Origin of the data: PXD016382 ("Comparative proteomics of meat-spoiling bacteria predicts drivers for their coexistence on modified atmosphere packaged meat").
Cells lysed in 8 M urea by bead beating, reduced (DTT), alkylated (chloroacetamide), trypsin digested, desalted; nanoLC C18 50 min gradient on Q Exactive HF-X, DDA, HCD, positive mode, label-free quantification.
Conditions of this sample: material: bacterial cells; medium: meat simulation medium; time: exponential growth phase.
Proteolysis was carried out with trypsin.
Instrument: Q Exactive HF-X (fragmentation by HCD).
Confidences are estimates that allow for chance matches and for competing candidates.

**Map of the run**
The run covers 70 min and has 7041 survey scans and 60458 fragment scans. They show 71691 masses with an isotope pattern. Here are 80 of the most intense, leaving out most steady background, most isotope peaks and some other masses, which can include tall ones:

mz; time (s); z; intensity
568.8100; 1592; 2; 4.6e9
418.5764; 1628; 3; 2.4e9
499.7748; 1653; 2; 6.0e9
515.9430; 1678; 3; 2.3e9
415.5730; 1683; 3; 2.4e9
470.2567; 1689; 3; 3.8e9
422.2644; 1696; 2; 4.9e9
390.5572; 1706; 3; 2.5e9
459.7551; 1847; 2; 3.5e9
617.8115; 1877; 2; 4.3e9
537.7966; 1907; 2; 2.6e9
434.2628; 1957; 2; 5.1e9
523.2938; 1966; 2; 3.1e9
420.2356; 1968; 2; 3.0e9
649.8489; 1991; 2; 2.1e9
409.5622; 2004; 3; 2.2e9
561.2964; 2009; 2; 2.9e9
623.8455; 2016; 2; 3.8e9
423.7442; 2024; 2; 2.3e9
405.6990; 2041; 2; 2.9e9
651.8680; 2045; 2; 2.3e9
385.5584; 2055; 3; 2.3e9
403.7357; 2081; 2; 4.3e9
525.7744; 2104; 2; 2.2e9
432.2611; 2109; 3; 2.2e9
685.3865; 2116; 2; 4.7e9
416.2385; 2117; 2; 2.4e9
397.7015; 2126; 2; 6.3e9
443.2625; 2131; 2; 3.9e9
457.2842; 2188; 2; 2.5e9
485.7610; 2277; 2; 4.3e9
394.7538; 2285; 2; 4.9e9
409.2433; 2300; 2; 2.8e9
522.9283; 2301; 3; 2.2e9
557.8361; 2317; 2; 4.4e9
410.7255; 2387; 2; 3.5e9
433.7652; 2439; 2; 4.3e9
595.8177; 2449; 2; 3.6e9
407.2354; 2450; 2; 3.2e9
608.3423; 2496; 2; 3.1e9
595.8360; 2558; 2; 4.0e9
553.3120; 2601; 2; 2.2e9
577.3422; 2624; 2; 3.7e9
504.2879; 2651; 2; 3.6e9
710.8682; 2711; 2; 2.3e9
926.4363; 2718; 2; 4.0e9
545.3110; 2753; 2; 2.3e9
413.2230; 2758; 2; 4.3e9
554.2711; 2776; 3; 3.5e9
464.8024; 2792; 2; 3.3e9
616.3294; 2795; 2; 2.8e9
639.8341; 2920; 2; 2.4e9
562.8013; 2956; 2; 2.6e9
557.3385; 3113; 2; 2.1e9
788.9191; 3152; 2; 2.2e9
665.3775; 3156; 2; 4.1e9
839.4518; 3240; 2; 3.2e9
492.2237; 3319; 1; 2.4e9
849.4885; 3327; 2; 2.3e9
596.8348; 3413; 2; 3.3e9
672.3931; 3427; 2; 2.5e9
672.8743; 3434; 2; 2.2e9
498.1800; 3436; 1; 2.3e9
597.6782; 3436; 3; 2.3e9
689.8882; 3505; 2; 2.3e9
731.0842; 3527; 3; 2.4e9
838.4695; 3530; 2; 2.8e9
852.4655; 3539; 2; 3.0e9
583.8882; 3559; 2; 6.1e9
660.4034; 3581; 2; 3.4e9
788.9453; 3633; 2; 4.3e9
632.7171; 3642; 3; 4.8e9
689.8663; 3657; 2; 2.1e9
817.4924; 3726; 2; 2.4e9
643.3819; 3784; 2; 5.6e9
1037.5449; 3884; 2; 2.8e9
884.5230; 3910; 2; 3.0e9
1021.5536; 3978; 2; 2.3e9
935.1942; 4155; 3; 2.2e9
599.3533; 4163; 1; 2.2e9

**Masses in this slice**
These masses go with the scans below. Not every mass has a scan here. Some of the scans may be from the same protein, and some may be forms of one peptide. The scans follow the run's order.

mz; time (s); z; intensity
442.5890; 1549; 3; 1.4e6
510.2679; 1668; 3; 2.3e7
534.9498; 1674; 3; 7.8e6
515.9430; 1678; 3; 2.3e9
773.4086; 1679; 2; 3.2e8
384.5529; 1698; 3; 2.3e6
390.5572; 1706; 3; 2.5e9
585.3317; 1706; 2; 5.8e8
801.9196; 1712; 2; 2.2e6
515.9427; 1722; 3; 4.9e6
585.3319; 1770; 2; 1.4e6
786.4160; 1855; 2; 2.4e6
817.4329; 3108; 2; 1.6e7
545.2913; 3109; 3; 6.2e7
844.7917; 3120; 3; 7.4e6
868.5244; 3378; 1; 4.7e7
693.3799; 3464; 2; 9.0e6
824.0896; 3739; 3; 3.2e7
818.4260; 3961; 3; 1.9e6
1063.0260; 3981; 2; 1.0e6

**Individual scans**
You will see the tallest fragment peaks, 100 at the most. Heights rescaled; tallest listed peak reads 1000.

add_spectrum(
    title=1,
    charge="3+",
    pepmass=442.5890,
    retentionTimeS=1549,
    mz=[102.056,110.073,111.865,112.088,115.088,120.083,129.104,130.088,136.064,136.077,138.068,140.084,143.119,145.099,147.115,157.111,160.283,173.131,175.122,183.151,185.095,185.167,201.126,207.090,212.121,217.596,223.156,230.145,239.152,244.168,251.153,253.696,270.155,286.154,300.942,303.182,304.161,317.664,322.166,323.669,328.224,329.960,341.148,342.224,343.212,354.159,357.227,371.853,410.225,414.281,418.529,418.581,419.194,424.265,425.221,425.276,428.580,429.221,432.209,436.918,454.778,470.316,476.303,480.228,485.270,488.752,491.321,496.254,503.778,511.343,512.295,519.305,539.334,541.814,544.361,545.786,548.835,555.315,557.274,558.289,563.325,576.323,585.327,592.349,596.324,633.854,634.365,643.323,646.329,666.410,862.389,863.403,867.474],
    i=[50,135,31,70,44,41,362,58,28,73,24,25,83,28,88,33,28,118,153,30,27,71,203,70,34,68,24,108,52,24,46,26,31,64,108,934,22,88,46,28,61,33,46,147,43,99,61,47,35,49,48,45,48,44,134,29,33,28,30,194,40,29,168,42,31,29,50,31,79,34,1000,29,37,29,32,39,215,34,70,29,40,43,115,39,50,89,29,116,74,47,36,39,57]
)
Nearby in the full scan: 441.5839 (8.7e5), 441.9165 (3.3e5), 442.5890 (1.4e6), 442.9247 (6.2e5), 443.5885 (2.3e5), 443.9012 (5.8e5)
Matches: {"RSLIGRPQDQR": "highly likely, 90%"}
Source protein: Large ribosomal subunit protein uL30 (rpmD, A0A1D2L5G8)
Assigned peaks:
112.088,imm R-NH3
157.111,y1-H2O
173.131,SL-CO internal
175.122,y1
201.126,SL internal
286.154,y2-NH3
303.182,y2
322.166,y5(2+)
341.148,PQD internal
342.224,b6(2+)
357.227,b3
436.918,precursor-NH3(3+)
454.778,b8(2+)
470.316,b4
485.270,y8(2+)
503.778,b9-NH3(2+)
512.295,b9(2+)
541.814,y9(2+)
576.323,b10(2+)
585.327,y10(2+)
643.323,y5
666.410,b6-NH3

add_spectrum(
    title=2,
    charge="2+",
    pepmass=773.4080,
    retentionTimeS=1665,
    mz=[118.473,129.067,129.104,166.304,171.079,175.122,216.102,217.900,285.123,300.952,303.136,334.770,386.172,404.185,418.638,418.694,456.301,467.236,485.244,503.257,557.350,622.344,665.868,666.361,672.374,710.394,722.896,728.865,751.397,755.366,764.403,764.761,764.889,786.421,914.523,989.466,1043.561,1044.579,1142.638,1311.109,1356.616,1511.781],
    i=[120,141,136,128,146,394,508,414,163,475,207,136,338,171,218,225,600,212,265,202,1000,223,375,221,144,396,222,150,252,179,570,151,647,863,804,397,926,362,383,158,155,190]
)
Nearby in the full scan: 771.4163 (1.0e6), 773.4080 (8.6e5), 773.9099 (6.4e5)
Matches: {"TNSTVEKNDTPAIR": "almost certain, 99%"}
Source protein: Large ribosomal subunit protein uL30 (rpmD, A0A1D2L5G8)
Assigned peaks:
175.122,y1
216.102,b2
285.123,b3-H2O
303.136,b3
386.172,b4-H2O
404.185,b4
456.301,y4
485.244,b5-H2O
503.257,b5
557.350,y5
622.344,y11(2+)
665.868,y12(2+)
672.374,y6
722.896,y13(2+)
764.403,precursor-H2O(2+)
764.889,precursor-NH3(2+)
786.421,y7
914.523,y8
989.466,b9
1043.561,y9
1142.638,y10

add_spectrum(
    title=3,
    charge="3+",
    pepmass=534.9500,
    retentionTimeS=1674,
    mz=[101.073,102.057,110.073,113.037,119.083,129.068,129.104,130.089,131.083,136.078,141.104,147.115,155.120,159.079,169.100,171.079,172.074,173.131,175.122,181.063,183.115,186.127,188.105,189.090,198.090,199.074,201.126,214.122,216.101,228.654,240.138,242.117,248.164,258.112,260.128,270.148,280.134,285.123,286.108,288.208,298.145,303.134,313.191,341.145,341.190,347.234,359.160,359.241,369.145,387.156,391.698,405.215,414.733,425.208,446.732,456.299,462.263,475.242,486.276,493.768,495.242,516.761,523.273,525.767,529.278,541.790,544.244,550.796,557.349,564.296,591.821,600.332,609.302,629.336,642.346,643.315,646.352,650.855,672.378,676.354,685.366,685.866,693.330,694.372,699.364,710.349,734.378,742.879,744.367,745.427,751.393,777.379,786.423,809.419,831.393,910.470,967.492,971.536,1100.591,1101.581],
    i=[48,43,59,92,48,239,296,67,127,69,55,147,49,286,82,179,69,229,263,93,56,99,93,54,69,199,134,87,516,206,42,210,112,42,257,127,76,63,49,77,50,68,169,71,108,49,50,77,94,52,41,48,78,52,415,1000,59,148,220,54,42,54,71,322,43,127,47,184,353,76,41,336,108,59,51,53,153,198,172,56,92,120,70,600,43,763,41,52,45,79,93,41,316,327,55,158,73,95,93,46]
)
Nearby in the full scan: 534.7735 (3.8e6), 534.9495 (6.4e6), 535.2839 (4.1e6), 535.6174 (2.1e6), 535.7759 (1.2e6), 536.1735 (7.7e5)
Compared with scan 2, the neutral mass is about 57.03 Da heavier. The peaks in common include scan 2's b2, b3, y1, y4, y5, y6 and y7. Shifted by that mass, divided by the ion's charge: scan 2's y8 to 971.536, y9 to 1100.591, y11(2+) to 650.855, y12(2+) to 694.372, y13(2+) to 751.393.
Matches: {"TNSTVEK[+57.0215]NDTPAIR": "highly likely, 90%"}
Source protein: Large ribosomal subunit protein uL30 (rpmD, A0A1D2L5G8)
Assigned peaks:
102.057,imm E
141.104,PA-CO internal
169.100,PA internal
171.079,ST-H2O internal
173.131,TV-CO internal
175.122,y1
183.115,TV-H2O internal
188.105,a2
189.090,ST internal
198.090,b2-H2O
199.074,b2-NH3
201.126,TV internal
216.101,b2
228.654,y4(2+)
270.148,TPA internal
285.123,b3-H2O
286.108,b3-NH3
288.208,y2
303.134,b3
359.241,y3
387.156,b4-NH3
456.299,y4
486.276,y8(2+)
529.278,precursor-NH3(3+)
541.790,y9-H2O(2+)
544.244,EK[+57.0215]ND internal
550.796,y9(2+)
557.349,y5
591.821,y10-NH3(2+)
600.332,y10(2+)
642.346,y11-NH3(2+)
650.855,y11(2+)
672.378,y6
685.366,y12-H2O(2+)
685.866,y12-NH3(2+)
694.372,y12(2+)
742.879,y13-NH3(2+)
751.393,y13(2+)
786.423,y7
971.536,y8
1100.591,y9

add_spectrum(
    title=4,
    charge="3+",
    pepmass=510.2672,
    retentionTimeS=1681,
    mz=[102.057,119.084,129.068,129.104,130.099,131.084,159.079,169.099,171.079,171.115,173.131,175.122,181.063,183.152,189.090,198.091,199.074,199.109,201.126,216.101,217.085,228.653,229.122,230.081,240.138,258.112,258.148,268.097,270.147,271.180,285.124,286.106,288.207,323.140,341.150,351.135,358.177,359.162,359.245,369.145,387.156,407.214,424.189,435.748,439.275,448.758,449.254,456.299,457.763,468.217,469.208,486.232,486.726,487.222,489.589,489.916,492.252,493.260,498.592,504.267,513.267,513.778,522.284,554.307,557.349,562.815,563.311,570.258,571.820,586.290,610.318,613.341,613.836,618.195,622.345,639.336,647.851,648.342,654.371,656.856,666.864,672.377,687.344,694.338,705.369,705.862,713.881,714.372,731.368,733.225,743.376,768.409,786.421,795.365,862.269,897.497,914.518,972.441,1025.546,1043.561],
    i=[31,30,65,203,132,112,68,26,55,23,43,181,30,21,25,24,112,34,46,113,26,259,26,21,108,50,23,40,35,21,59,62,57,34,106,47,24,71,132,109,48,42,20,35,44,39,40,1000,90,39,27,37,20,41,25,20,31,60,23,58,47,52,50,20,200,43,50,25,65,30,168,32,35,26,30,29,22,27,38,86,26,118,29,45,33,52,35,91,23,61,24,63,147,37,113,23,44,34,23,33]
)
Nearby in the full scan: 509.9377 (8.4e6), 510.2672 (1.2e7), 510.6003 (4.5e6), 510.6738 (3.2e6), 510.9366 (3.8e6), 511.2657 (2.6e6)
Against scan 2, this peptide measures about 17.02 Da lighter. Recurring here: scan 2's y1, y4, y5, y6, y7, y8, y9 and y11(2+). Moved by the same mass, divided by the ion's charge: scan 2's b2 to 199.074, b4 to 387.156, b9 to 972.441, y13(2+) to 714.372.
Matches: {"TN[-17.0265]STVEKNDTPAIR": "more likely than not, 65%"}
Source protein: Large ribosomal subunit protein uL30 (rpmD, A0A1D2L5G8), if the peptide is right
Assigned peaks:
102.057,imm E
169.099,PA internal
171.079,a2
171.115,TP-CO internal
173.131,TV-CO internal
175.122,y1
181.063,b2-H2O
189.090,ST internal
199.074,b2
199.109,TP internal
201.126,TV internal
217.085,DT internal
228.653,y4(2+)
229.122,VE internal
230.081,ND internal
240.138,EK-H2O internal
258.112,a3
258.148,EK internal
268.097,b3-H2O
270.147,TPA internal
271.180,y2-NH3
286.106,b3
288.207,y2
358.177,KND internal
359.162,a4
359.245,y3
369.145,b4-H2O
387.156,b4
439.275,y4-NH3
448.758,y8-H2O(2+)
449.254,y8-NH3(2+)
456.299,y4
457.763,y8(2+)
468.217,b5-H2O
486.726,b9(2+)
487.222,EKND internal
504.267,precursor-H2O(3+)
522.284,y9(2+)
557.349,y5
562.815,y10-H2O(2+)
563.311,y10-NH3(2+)
571.820,y10(2+)
613.341,y11-H2O(2+)
613.836,y11-NH3(2+)
622.345,y11(2+)
654.371,y6-H2O
656.856,y12-H2O(2+)
672.377,y6
705.369,y13-H2O(2+)
705.862,y13-NH3(2+)
714.372,y13(2+)
768.409,y7-H2O
786.421,y7
897.497,y8-NH3
914.518,y8
972.441,b9
1025.546,y9-H2O
1043.561,y9

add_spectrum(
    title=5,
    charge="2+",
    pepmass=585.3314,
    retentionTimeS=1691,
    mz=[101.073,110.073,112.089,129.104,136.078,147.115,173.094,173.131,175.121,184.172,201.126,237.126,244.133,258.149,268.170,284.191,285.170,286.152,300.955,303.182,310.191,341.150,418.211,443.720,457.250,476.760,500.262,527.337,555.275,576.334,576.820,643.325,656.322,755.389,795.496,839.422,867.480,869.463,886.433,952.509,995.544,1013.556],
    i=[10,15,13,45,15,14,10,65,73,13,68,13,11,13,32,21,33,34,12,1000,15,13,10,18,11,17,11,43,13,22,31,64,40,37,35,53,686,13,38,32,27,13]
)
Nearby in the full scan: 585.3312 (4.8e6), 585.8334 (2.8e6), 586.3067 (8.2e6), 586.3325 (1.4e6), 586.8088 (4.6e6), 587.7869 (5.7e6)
Compared with scan 1, the neutral mass is about 156.10 Da lighter. Recurring here: scan 1's y1, y2 and y5. Shifted by that mass: scan 1's b3 to 201.126 (b2 here).
Matches: {"SLIGRPQDQR": "almost certain, 99%"}
Source protein: Large ribosomal subunit protein uL30 (rpmD, A0A1D2L5G8)
Assigned peaks:
101.073,imm Q
112.089,imm R-NH3
173.131,a2
175.121,y1
201.126,b2
285.170,y2-H2O
286.152,y2-NH3
303.182,y2
341.150,PQD internal
418.211,y3
476.760,y8-NH3(2+)
527.337,b5
576.820,precursor-NH3(2+)
643.325,y5
839.422,y7-NH3
867.480,b8
952.509,y8-NH3
995.544,b9
Further peaks fit a co-eluting peptide: ATIMVTHDQR, charge 2, m/z 586.31; its peaks: b2 173.094, y4 555.275, y5 656.322, y6 755.389, y7 886.433

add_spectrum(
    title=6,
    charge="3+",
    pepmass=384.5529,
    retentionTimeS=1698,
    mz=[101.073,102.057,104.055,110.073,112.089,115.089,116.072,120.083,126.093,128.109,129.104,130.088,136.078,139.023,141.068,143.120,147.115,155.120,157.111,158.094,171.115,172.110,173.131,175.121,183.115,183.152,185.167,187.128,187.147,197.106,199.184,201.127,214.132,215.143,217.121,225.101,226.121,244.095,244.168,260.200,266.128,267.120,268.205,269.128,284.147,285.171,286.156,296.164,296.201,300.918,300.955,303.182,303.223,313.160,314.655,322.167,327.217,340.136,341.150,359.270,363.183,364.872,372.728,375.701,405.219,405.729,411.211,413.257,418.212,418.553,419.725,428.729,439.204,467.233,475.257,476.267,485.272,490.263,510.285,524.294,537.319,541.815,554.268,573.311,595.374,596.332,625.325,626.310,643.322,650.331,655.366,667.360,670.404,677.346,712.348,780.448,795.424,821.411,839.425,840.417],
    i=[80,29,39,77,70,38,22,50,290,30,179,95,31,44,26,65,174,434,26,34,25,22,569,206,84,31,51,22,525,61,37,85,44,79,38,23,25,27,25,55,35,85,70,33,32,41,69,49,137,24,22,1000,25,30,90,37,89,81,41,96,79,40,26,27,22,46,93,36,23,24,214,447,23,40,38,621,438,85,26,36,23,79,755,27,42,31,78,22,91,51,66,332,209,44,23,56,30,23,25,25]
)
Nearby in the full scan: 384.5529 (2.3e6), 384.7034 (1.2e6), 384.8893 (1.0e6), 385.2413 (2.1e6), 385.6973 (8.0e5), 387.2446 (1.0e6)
Against scan 5, the neutral mass is about 18.01 Da lighter. Recurring here: scan 5's y1, y2, y3 and y5. Moved by the same mass: scan 5's b2 to 183.115.
Matches: {"S[-18.0106]LIGRPQDQR": "highly likely, 90%"}
Source protein: Large ribosomal subunit protein uL30 (rpmD, A0A1D2L5G8)
Assigned peaks:
101.073,imm Q
112.089,imm R-NH3
155.120,a2
157.111,y1-H2O
158.094,y1-NH3
175.121,y1
183.115,b2
268.205,a3
285.171,y2-H2O
286.156,y2-NH3
296.201,b3
303.182,y2
313.160,y5-H2O(2+)
322.167,y5(2+)
327.217,IGR internal
341.150,PQD internal
418.212,y3
419.725,y7-H2O(2+)
428.729,y7(2+)
476.267,y8-H2O(2+)
485.272,y8(2+)
541.815,y9(2+)
643.322,y5
839.425,y7-NH3

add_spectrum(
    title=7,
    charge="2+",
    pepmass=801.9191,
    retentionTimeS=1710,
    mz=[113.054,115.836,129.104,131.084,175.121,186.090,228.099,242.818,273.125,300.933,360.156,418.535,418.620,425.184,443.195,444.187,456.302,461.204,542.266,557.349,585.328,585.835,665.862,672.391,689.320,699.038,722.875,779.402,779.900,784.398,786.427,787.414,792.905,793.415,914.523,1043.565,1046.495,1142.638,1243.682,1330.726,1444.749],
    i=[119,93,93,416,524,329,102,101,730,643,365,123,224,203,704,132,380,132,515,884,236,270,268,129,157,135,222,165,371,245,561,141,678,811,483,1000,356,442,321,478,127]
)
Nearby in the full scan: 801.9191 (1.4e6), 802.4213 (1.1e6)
The same neutral mass as scan 3, in a different charge state. A modification may sit on another residue here, which would move the fragments between the two sites. Recurring here: that scan's y1, y4, y5, y6 and y7.
Matches: {"[+57.0215]-TNSTVEKNDTPAIR": "highly likely, 85%"}
Source protein: Large ribosomal subunit protein uL30 (rpmD, A0A1D2L5G8)
Assigned peaks:
131.084,a1
175.121,y1
273.125,b2
360.156,b3
443.195,b4-H2O
444.187,b4-NH3
456.302,y4
461.204,b4
542.266,b5-H2O
557.349,y5
665.862,y12(2+)
672.391,y6
689.320,b6
722.875,y13(2+)
786.427,y7
792.905,precursor-H2O(2+)
793.415,precursor-NH3(2+)
914.523,y8
1043.565,y9
1046.495,b9
1142.638,y10
1243.682,y11
1330.726,y12
1444.749,y13

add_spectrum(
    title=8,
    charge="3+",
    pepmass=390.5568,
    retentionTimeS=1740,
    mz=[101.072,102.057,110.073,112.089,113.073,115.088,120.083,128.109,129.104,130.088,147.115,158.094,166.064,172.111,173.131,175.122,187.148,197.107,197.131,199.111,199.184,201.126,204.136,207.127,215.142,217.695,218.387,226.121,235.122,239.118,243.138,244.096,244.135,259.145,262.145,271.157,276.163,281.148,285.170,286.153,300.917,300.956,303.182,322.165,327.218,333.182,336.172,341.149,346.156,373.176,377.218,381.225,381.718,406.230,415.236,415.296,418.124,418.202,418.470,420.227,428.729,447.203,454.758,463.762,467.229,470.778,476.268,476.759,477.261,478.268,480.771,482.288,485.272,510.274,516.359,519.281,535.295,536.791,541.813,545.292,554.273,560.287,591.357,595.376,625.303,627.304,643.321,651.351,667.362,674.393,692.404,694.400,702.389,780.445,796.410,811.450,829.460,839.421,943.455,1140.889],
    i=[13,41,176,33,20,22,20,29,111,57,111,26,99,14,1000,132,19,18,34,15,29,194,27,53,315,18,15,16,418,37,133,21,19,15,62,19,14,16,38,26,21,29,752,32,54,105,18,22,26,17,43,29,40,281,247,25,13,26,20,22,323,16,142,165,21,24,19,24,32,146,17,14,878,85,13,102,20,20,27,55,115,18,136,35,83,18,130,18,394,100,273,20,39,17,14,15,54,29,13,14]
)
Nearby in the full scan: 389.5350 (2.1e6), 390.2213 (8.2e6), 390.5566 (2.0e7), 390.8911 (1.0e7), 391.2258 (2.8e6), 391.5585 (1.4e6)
Same neutral mass as scan 5, at another charge. Recurring here: scan 5's b2, y1, y2 and y5.
Matches: {"SLIGRPQDQR": "almost certain, 99%"}
Source protein: Large ribosomal subunit protein uL30 (rpmD, A0A1D2L5G8)
Assigned peaks:
101.072,imm Q
112.089,imm R-NH3
158.094,y1-NH3
173.131,a2
175.122,y1
201.126,b2
226.121,PQ internal
244.096,QD internal
285.170,y2-H2O
286.153,y2-NH3
303.182,y2
322.165,y5(2+)
327.218,IGR internal
341.149,PQD internal
428.729,y7(2+)
476.268,y8-H2O(2+)
476.759,y8-NH3(2+)
485.272,y8(2+)
541.813,y9(2+)
643.321,y5
839.421,y7-NH3

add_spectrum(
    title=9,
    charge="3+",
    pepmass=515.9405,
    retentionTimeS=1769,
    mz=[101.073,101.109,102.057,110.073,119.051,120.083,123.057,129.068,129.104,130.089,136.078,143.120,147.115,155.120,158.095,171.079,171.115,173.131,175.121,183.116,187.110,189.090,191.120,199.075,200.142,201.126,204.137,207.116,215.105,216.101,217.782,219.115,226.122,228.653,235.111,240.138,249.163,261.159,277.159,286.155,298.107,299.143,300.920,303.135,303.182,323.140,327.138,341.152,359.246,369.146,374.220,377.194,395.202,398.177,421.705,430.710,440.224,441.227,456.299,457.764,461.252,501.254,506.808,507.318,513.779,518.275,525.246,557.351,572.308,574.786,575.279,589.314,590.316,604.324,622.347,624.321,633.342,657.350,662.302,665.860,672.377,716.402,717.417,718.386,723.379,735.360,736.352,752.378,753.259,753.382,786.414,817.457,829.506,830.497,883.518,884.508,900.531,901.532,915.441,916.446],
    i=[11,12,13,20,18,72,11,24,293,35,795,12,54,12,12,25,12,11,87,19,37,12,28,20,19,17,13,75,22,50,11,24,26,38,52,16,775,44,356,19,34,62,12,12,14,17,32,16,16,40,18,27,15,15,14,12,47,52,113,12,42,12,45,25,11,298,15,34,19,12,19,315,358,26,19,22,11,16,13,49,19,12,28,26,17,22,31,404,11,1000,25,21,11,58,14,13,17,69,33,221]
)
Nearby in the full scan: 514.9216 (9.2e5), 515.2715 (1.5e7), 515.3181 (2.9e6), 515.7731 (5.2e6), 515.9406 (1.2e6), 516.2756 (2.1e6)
The same neutral mass as scan 2, in a different charge state, but 2 min later. Recurring here: scan 2's b3, y1, y4, y5, y6, y7, y11(2+) and y12(2+).
Matches: {"TNSTVEKNDTPAIR": "highly likely, 90%"}
Source protein: Large ribosomal subunit protein uL30 (rpmD, A0A1D2L5G8)
Assigned peaks:
101.109,imm K
102.057,imm E
158.095,y1-NH3
175.121,y1
199.075,b2-NH3
216.101,b2
228.653,y4(2+)
303.135,b3
359.246,y3
456.299,y4
457.764,y8(2+)
557.351,y5
622.347,y11(2+)
657.350,y12-NH3(2+)
665.860,y12(2+)
672.377,y6
786.414,y7
Further peaks fit a co-eluting peptide: IYYAGSAQR, charge 2, m/z 514.77; its peaks: b2 277.159, y2 303.182, y3 374.220, b3 440.224, y4 461.252, y5 518.275, y6 589.314, y7 752.378, y8 915.441

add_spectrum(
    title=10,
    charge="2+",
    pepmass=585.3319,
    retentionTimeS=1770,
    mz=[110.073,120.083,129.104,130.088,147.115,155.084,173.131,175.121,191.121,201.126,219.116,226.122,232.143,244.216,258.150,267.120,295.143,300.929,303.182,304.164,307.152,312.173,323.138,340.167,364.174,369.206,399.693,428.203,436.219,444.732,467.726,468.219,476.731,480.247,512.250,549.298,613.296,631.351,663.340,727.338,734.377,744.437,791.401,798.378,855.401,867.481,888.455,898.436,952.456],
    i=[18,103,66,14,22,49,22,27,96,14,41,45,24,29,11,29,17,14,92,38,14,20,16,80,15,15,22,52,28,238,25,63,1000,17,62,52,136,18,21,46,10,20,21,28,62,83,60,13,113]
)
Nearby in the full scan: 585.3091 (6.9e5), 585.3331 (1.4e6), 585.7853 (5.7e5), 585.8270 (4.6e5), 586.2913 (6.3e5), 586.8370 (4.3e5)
Same neutral mass as scan 8, at another charge and at about the same time. Recurring here: that scan's b2, y1 and y2.
Matches: {"SLIGRPQDQR": "highly likely, 90%"}
Source protein: Large ribosomal subunit protein uL30 (rpmD, A0A1D2L5G8)
Assigned peaks:
173.131,a2
175.121,y1
201.126,b2
303.182,y2
867.481,b8

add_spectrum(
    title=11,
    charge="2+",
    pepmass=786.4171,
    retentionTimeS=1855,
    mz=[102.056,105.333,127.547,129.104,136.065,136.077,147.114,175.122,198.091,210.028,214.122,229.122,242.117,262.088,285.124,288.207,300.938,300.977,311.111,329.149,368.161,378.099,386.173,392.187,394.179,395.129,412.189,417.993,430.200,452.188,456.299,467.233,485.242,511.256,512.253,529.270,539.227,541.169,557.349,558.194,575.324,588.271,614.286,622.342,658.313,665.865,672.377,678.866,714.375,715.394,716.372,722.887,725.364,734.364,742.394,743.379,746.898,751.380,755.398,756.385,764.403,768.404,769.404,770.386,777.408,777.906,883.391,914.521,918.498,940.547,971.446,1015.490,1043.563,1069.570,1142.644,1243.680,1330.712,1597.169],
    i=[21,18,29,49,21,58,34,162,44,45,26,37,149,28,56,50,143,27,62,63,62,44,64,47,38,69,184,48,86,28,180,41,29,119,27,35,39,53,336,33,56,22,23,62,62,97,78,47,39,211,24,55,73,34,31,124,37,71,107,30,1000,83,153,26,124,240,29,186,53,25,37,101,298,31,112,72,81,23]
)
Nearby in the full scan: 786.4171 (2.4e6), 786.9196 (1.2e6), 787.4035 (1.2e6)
Against scan 2, the neutral mass is about 26.02 Da heavier. Shared peaks include scan 2's y5, y6, y8, y9, y10, y11(2+), y12(2+) and y13(2+). Shifted by that mass: that scan's b2 to 242.117, b3 to 329.149, b4 to 430.200, b5 to 529.270, b9 to 1015.490.
Matches: {"[+26.0157]-TNSTVEKNDTPAIR": "highly likely, 85%"}
Source protein: Large ribosomal subunit protein uL30 (rpmD, A0A1D2L5G8)
Assigned peaks:
102.056,imm E
175.122,y1
214.122,a2
229.122,VE internal
242.117,b2
288.207,y2
329.149,b3
412.189,b4-H2O
430.200,b4
456.299,y4
511.256,b5-H2O
529.270,b5
557.349,y5
622.342,y11(2+)
658.313,b6
665.865,y12(2+)
672.377,y6
714.375,y13-NH3(2+)
722.887,y13(2+)
768.404,b7-H2O
769.404,y7-NH3
777.408,precursor-H2O(2+)
777.906,precursor-NH3(2+)
914.521,y8
1015.490,b9
1043.563,y9
1142.644,y10
1243.680,y11
1330.712,y12

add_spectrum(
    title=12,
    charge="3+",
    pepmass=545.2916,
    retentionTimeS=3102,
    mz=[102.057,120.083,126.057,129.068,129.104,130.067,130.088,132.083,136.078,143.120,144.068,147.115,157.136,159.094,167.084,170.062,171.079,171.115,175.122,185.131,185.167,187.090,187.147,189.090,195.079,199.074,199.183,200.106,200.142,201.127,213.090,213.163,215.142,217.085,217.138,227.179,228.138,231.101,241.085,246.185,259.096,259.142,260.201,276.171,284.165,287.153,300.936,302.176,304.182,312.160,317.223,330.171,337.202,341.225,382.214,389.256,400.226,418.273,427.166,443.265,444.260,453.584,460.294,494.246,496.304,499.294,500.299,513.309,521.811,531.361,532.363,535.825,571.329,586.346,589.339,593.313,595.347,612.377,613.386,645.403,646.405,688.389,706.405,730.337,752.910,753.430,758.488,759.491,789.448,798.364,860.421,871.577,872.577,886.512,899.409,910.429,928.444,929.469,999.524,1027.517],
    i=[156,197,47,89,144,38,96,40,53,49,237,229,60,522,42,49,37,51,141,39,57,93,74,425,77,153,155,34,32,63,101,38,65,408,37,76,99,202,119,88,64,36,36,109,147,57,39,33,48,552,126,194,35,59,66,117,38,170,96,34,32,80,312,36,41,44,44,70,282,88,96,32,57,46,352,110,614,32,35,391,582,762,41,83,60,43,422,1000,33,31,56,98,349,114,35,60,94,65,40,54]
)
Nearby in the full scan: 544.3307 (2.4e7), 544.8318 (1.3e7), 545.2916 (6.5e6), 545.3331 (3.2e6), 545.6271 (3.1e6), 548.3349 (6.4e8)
Matches: {"EEWFRPTVEALTR": "almost certain, 99%"}
Source protein: Glycine--tRNA ligase beta subunit (glyS, A0A1D2LCX4)
Assigned peaks:
102.057,a1
120.083,imm F
159.094,imm W
175.122,y1
231.101,a2
241.085,b2-H2O
259.096,b2
259.142,y2-NH3
276.171,y2
312.160,TVE-H2O internal
330.171,TVE internal
389.256,y3
427.166,b3-H2O
443.265,y4-NH3
460.294,y4
521.811,y9(2+)
571.329,y5-H2O
586.346,y10-H2O(2+)
589.339,y5
595.347,y10(2+)
688.389,y11(2+)
730.337,b5-H2O
752.910,y12(2+)
886.512,y8
928.444,b7-H2O
1027.517,b8-H2O

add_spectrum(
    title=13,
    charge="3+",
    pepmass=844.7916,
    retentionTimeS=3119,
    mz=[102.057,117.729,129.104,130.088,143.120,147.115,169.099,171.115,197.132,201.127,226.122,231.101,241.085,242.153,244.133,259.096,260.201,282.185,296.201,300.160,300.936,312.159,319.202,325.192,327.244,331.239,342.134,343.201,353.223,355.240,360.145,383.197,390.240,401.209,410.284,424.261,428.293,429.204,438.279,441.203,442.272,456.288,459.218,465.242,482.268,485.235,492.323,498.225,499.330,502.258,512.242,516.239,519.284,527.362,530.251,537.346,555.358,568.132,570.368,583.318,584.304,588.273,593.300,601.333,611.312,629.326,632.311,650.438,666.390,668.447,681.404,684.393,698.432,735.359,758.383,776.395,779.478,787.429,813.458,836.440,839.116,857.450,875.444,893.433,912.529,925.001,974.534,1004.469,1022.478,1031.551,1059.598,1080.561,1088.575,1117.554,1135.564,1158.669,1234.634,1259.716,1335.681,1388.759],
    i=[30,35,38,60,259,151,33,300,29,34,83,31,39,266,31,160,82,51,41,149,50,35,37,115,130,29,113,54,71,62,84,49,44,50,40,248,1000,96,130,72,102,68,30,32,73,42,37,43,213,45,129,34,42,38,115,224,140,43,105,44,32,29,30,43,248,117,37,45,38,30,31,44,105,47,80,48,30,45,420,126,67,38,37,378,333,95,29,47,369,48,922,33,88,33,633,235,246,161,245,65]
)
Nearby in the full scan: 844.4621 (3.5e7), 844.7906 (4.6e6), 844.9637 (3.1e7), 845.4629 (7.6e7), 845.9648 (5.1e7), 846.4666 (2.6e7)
Matches: {"ATALNNVSKEEWFRPTVEALTR": "about even, 60%"}
Source protein: Glycine--tRNA ligase beta subunit (glyS, A0A1D2LCX4), if the peptide is right
Assigned peaks:
102.057,imm E
226.122,b3-H2O
244.133,b3
787.429,y20(3+)
839.116,precursor-NH3(3+)
925.001,y15(2+)
974.534,y16(2+)
1031.551,y17(2+)
1088.575,y18(2+)
Further peaks fit a co-eluting peptide: GIEETVFVDQAAPAIK, charge 2, m/z 844.46; its peaks: y1 147.115, b2 171.115, y2 260.201, b3 300.160, y3 331.239, y4 428.293, b4 429.204, y5 499.330, b5 530.251, y6 570.368, b6 629.326, y7 698.432, b7 776.395, y8 813.458, y9 912.529, y10 1059.598, y11 1158.669, y12 1259.716, y13 1388.759

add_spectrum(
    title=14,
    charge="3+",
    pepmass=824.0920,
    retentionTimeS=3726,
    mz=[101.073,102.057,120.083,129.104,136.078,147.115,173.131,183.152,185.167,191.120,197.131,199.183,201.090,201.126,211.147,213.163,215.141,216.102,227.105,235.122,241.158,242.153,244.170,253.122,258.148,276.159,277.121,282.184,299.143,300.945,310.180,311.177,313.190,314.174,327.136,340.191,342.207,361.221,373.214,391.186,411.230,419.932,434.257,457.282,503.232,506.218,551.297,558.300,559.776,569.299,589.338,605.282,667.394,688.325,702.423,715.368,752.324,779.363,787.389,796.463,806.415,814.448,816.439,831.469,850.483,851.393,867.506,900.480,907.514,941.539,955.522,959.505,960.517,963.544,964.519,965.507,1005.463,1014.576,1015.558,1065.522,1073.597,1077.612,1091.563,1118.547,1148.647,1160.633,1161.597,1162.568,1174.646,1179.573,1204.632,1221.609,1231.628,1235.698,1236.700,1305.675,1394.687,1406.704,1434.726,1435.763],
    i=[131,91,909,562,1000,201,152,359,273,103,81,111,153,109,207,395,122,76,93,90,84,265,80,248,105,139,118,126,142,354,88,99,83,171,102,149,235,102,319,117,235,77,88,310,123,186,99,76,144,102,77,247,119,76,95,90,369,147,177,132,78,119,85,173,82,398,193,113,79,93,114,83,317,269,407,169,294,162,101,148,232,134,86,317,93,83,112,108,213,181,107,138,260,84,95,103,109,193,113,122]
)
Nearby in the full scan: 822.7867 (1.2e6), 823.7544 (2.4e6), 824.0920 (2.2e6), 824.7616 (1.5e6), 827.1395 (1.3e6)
Matches: {"SLKQPIEAFFENTLVM[+15.9949]VDDEK as its M+1 isotope": "almost certain, 99%"}
Source protein: Glycine--tRNA ligase beta subunit (glyS, A0A1D2LCX4)
Assigned peaks:
101.073,imm Q
102.057,imm E
120.083,imm F
129.104,y1-H2O
147.115,y1
173.131,a2
201.126,b2
258.148,y2-H2O
276.159,y2
314.174,IEA internal
340.191,PIE internal
391.186,y3
411.230,PIEA internal
434.257,b8(2+)
457.282,b4
506.218,y4
558.300,PIEAF internal
605.282,y5
688.325,y6-CH4SO
752.324,y6
796.463,b7
850.483,b8-NH3
851.393,y7
867.506,b8
900.480,y8-CH4SO
1014.576,b9
1065.522,y9
1179.573,y10

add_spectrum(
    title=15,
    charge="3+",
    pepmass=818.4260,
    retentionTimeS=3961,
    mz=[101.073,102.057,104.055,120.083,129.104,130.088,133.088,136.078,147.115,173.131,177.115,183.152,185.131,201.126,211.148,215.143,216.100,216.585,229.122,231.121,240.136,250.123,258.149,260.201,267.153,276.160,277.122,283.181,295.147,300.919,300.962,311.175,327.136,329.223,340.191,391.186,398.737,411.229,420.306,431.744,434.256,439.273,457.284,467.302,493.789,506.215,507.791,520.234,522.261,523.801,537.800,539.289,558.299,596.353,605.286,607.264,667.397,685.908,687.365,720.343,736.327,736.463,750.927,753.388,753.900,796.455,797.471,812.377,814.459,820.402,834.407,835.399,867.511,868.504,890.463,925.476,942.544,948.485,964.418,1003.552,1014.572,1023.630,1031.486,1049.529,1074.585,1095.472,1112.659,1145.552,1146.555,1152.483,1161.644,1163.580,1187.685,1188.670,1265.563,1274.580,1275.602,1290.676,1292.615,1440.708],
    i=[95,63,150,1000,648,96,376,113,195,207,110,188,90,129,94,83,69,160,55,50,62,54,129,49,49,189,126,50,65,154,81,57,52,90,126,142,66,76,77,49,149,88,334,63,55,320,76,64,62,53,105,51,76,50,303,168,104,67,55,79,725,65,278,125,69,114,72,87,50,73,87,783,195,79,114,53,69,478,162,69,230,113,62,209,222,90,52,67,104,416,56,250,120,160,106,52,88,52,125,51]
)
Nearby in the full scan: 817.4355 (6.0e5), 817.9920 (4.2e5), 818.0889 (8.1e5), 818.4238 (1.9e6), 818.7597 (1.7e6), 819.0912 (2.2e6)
Matches: {"SLKQPIEAFFENTLVMVDDEK": "almost certain, 99%"}
Source protein: Glycine--tRNA ligase beta subunit (glyS, A0A1D2LCX4)
Assigned peaks:
101.073,imm Q
102.057,imm E
104.055,imm M
120.083,imm F
129.104,y1-H2O
130.088,y1-NH3
147.115,y1
173.131,a2
183.152,PI-CO internal
201.126,b2
211.148,PI internal
215.143,TL internal
216.100,NT internal
231.121,VM internal
258.149,y2-H2O
267.153,FF-CO internal
276.160,y2
277.122,FE internal
295.147,FF internal
329.223,b3
340.191,PIE internal
391.186,y3
398.737,b7(2+)
411.229,PIEA internal
434.256,b8(2+)
439.273,b4-H2O
457.284,b4
467.302,LKQP internal
506.215,y4
507.791,b9(2+)
558.299,PIEAF internal
605.286,y5
720.343,y12(2+)
736.327,y6
753.388,b13(2+)
796.455,b7
820.402,y14-H2O(2+)
835.399,y7
867.511,b8
948.485,y8
1014.572,b9
1049.529,y9
1145.552,y10-H2O
1146.555,y10-NH3
1161.644,b10
1163.580,y10
1275.602,y11-NH3
1290.676,b11
1292.615,y11
Further peaks fit a co-eluting peptide: YKELQDIIAILGMDEISDEEK, charge 3, m/z 818.09; its peaks: y4 520.234, y5 607.264, y8 964.418, b8 1003.552, y9 1095.472, y10 1152.483, b10 1187.685

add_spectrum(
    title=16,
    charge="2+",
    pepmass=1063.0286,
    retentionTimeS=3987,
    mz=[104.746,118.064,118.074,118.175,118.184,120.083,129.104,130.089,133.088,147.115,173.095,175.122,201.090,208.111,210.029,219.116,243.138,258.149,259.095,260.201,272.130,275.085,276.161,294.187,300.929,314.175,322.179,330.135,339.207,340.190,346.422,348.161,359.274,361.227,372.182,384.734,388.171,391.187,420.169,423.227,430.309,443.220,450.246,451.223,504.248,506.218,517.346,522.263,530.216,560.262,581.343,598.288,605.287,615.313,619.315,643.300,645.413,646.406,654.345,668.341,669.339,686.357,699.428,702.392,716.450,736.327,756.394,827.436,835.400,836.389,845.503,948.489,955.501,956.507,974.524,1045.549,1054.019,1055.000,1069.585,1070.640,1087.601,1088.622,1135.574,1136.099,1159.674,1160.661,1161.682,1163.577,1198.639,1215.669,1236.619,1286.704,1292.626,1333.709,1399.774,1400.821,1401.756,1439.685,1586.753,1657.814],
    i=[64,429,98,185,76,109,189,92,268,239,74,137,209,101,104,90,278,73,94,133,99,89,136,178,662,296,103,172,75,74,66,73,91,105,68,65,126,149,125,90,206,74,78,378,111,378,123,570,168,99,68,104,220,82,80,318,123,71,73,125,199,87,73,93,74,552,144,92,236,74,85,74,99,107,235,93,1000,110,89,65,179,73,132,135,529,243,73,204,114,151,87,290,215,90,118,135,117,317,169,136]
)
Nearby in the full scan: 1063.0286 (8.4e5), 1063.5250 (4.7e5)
Compared with scan 15, the neutral mass is about 328.21 Da lighter. Recurring here: scan 15's y3, y4, y5, y6, y7, y8, y10 and y11. Moved by the same mass: scan 15's b9 to 686.357 (b6 here).
Matches: {"QPIEAFFENTLVMVDDEK": "almost certain, 99%"}
Source protein: Glycine--tRNA ligase beta subunit (glyS, A0A1D2LCX4)
Assigned peaks:
120.083,imm F
129.104,y1-H2O
130.089,y1-NH3
147.115,y1
208.111,b2-H2O
258.149,y2-H2O
276.161,y2
314.175,IEA internal
322.179,b3-NH3
330.135,VDD internal
339.207,b3
340.190,PIE internal
348.161,EAF internal
391.187,y3
450.246,b4-H2O
451.223,b4-NH3
506.218,y4
522.263,b5-NH3
605.287,y5
668.341,b6-H2O
669.339,b6-NH3
686.357,b6
736.327,y6
835.400,y7
948.489,y8
1054.019,precursor-H2O(2+)
1163.577,y10
1292.626,y11
1439.685,y12
1586.753,y13
1657.814,y14

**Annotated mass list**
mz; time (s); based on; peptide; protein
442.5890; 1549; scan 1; RSLIGRPQDQR; rpmD
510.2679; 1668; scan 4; TN[-17.0265]STVEKNDTPAIR (uncertain); rpmD, if the peptide is right
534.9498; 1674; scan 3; TNSTVEK[+57.0215]NDTPAIR; rpmD
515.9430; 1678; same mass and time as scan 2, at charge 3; TNSTVEKNDTPAIR; rpmD
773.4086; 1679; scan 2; TNSTVEKNDTPAIR; rpmD
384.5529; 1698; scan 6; S[-18.0106]LIGRPQDQR; rpmD
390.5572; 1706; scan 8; SLIGRPQDQR; rpmD
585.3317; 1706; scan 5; SLIGRPQDQR; rpmD
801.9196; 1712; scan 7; [+57.0215]-TNSTVEKNDTPAIR; rpmD
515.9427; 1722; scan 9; TNSTVEKNDTPAIR; rpmD
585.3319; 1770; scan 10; SLIGRPQDQR; rpmD
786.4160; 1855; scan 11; [+26.0157]-TNSTVEKNDTPAIR; rpmD
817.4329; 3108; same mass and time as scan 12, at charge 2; EEWFRPTVEALTR; glyS
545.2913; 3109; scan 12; EEWFRPTVEALTR; glyS
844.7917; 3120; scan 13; ATALNNVSKEEWFRPTVEALTR (uncertain); glyS, if the peptide is right
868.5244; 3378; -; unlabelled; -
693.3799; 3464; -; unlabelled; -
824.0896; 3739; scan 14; SLKQPIEAFFENTLVM[+15.9949]VDDEK as its M+1 isotope; glyS
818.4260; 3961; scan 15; SLKQPIEAFFENTLVMVDDEK; glyS
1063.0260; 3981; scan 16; QPIEAFFENTLVMVDDEK; glyS

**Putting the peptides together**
- Scans 1, 2, 3, 5, 6, 7, 8, 9, 10 and 11: 3 peptides of Large ribosomal subunit protein uL30 (rpmD, A0A1D2L5G8). These scans cover residues 11-21 and 32-45 of its 60 residues. Scan 4 may belong here too.
- Scans 12, 14, 15 and 16: 3 peptides of Glycine--tRNA ligase beta subunit (glyS, A0A1D2LCX4). These scans cover residues 576-588 and 640-660 of its 688 residues. Scan 13 may belong here too.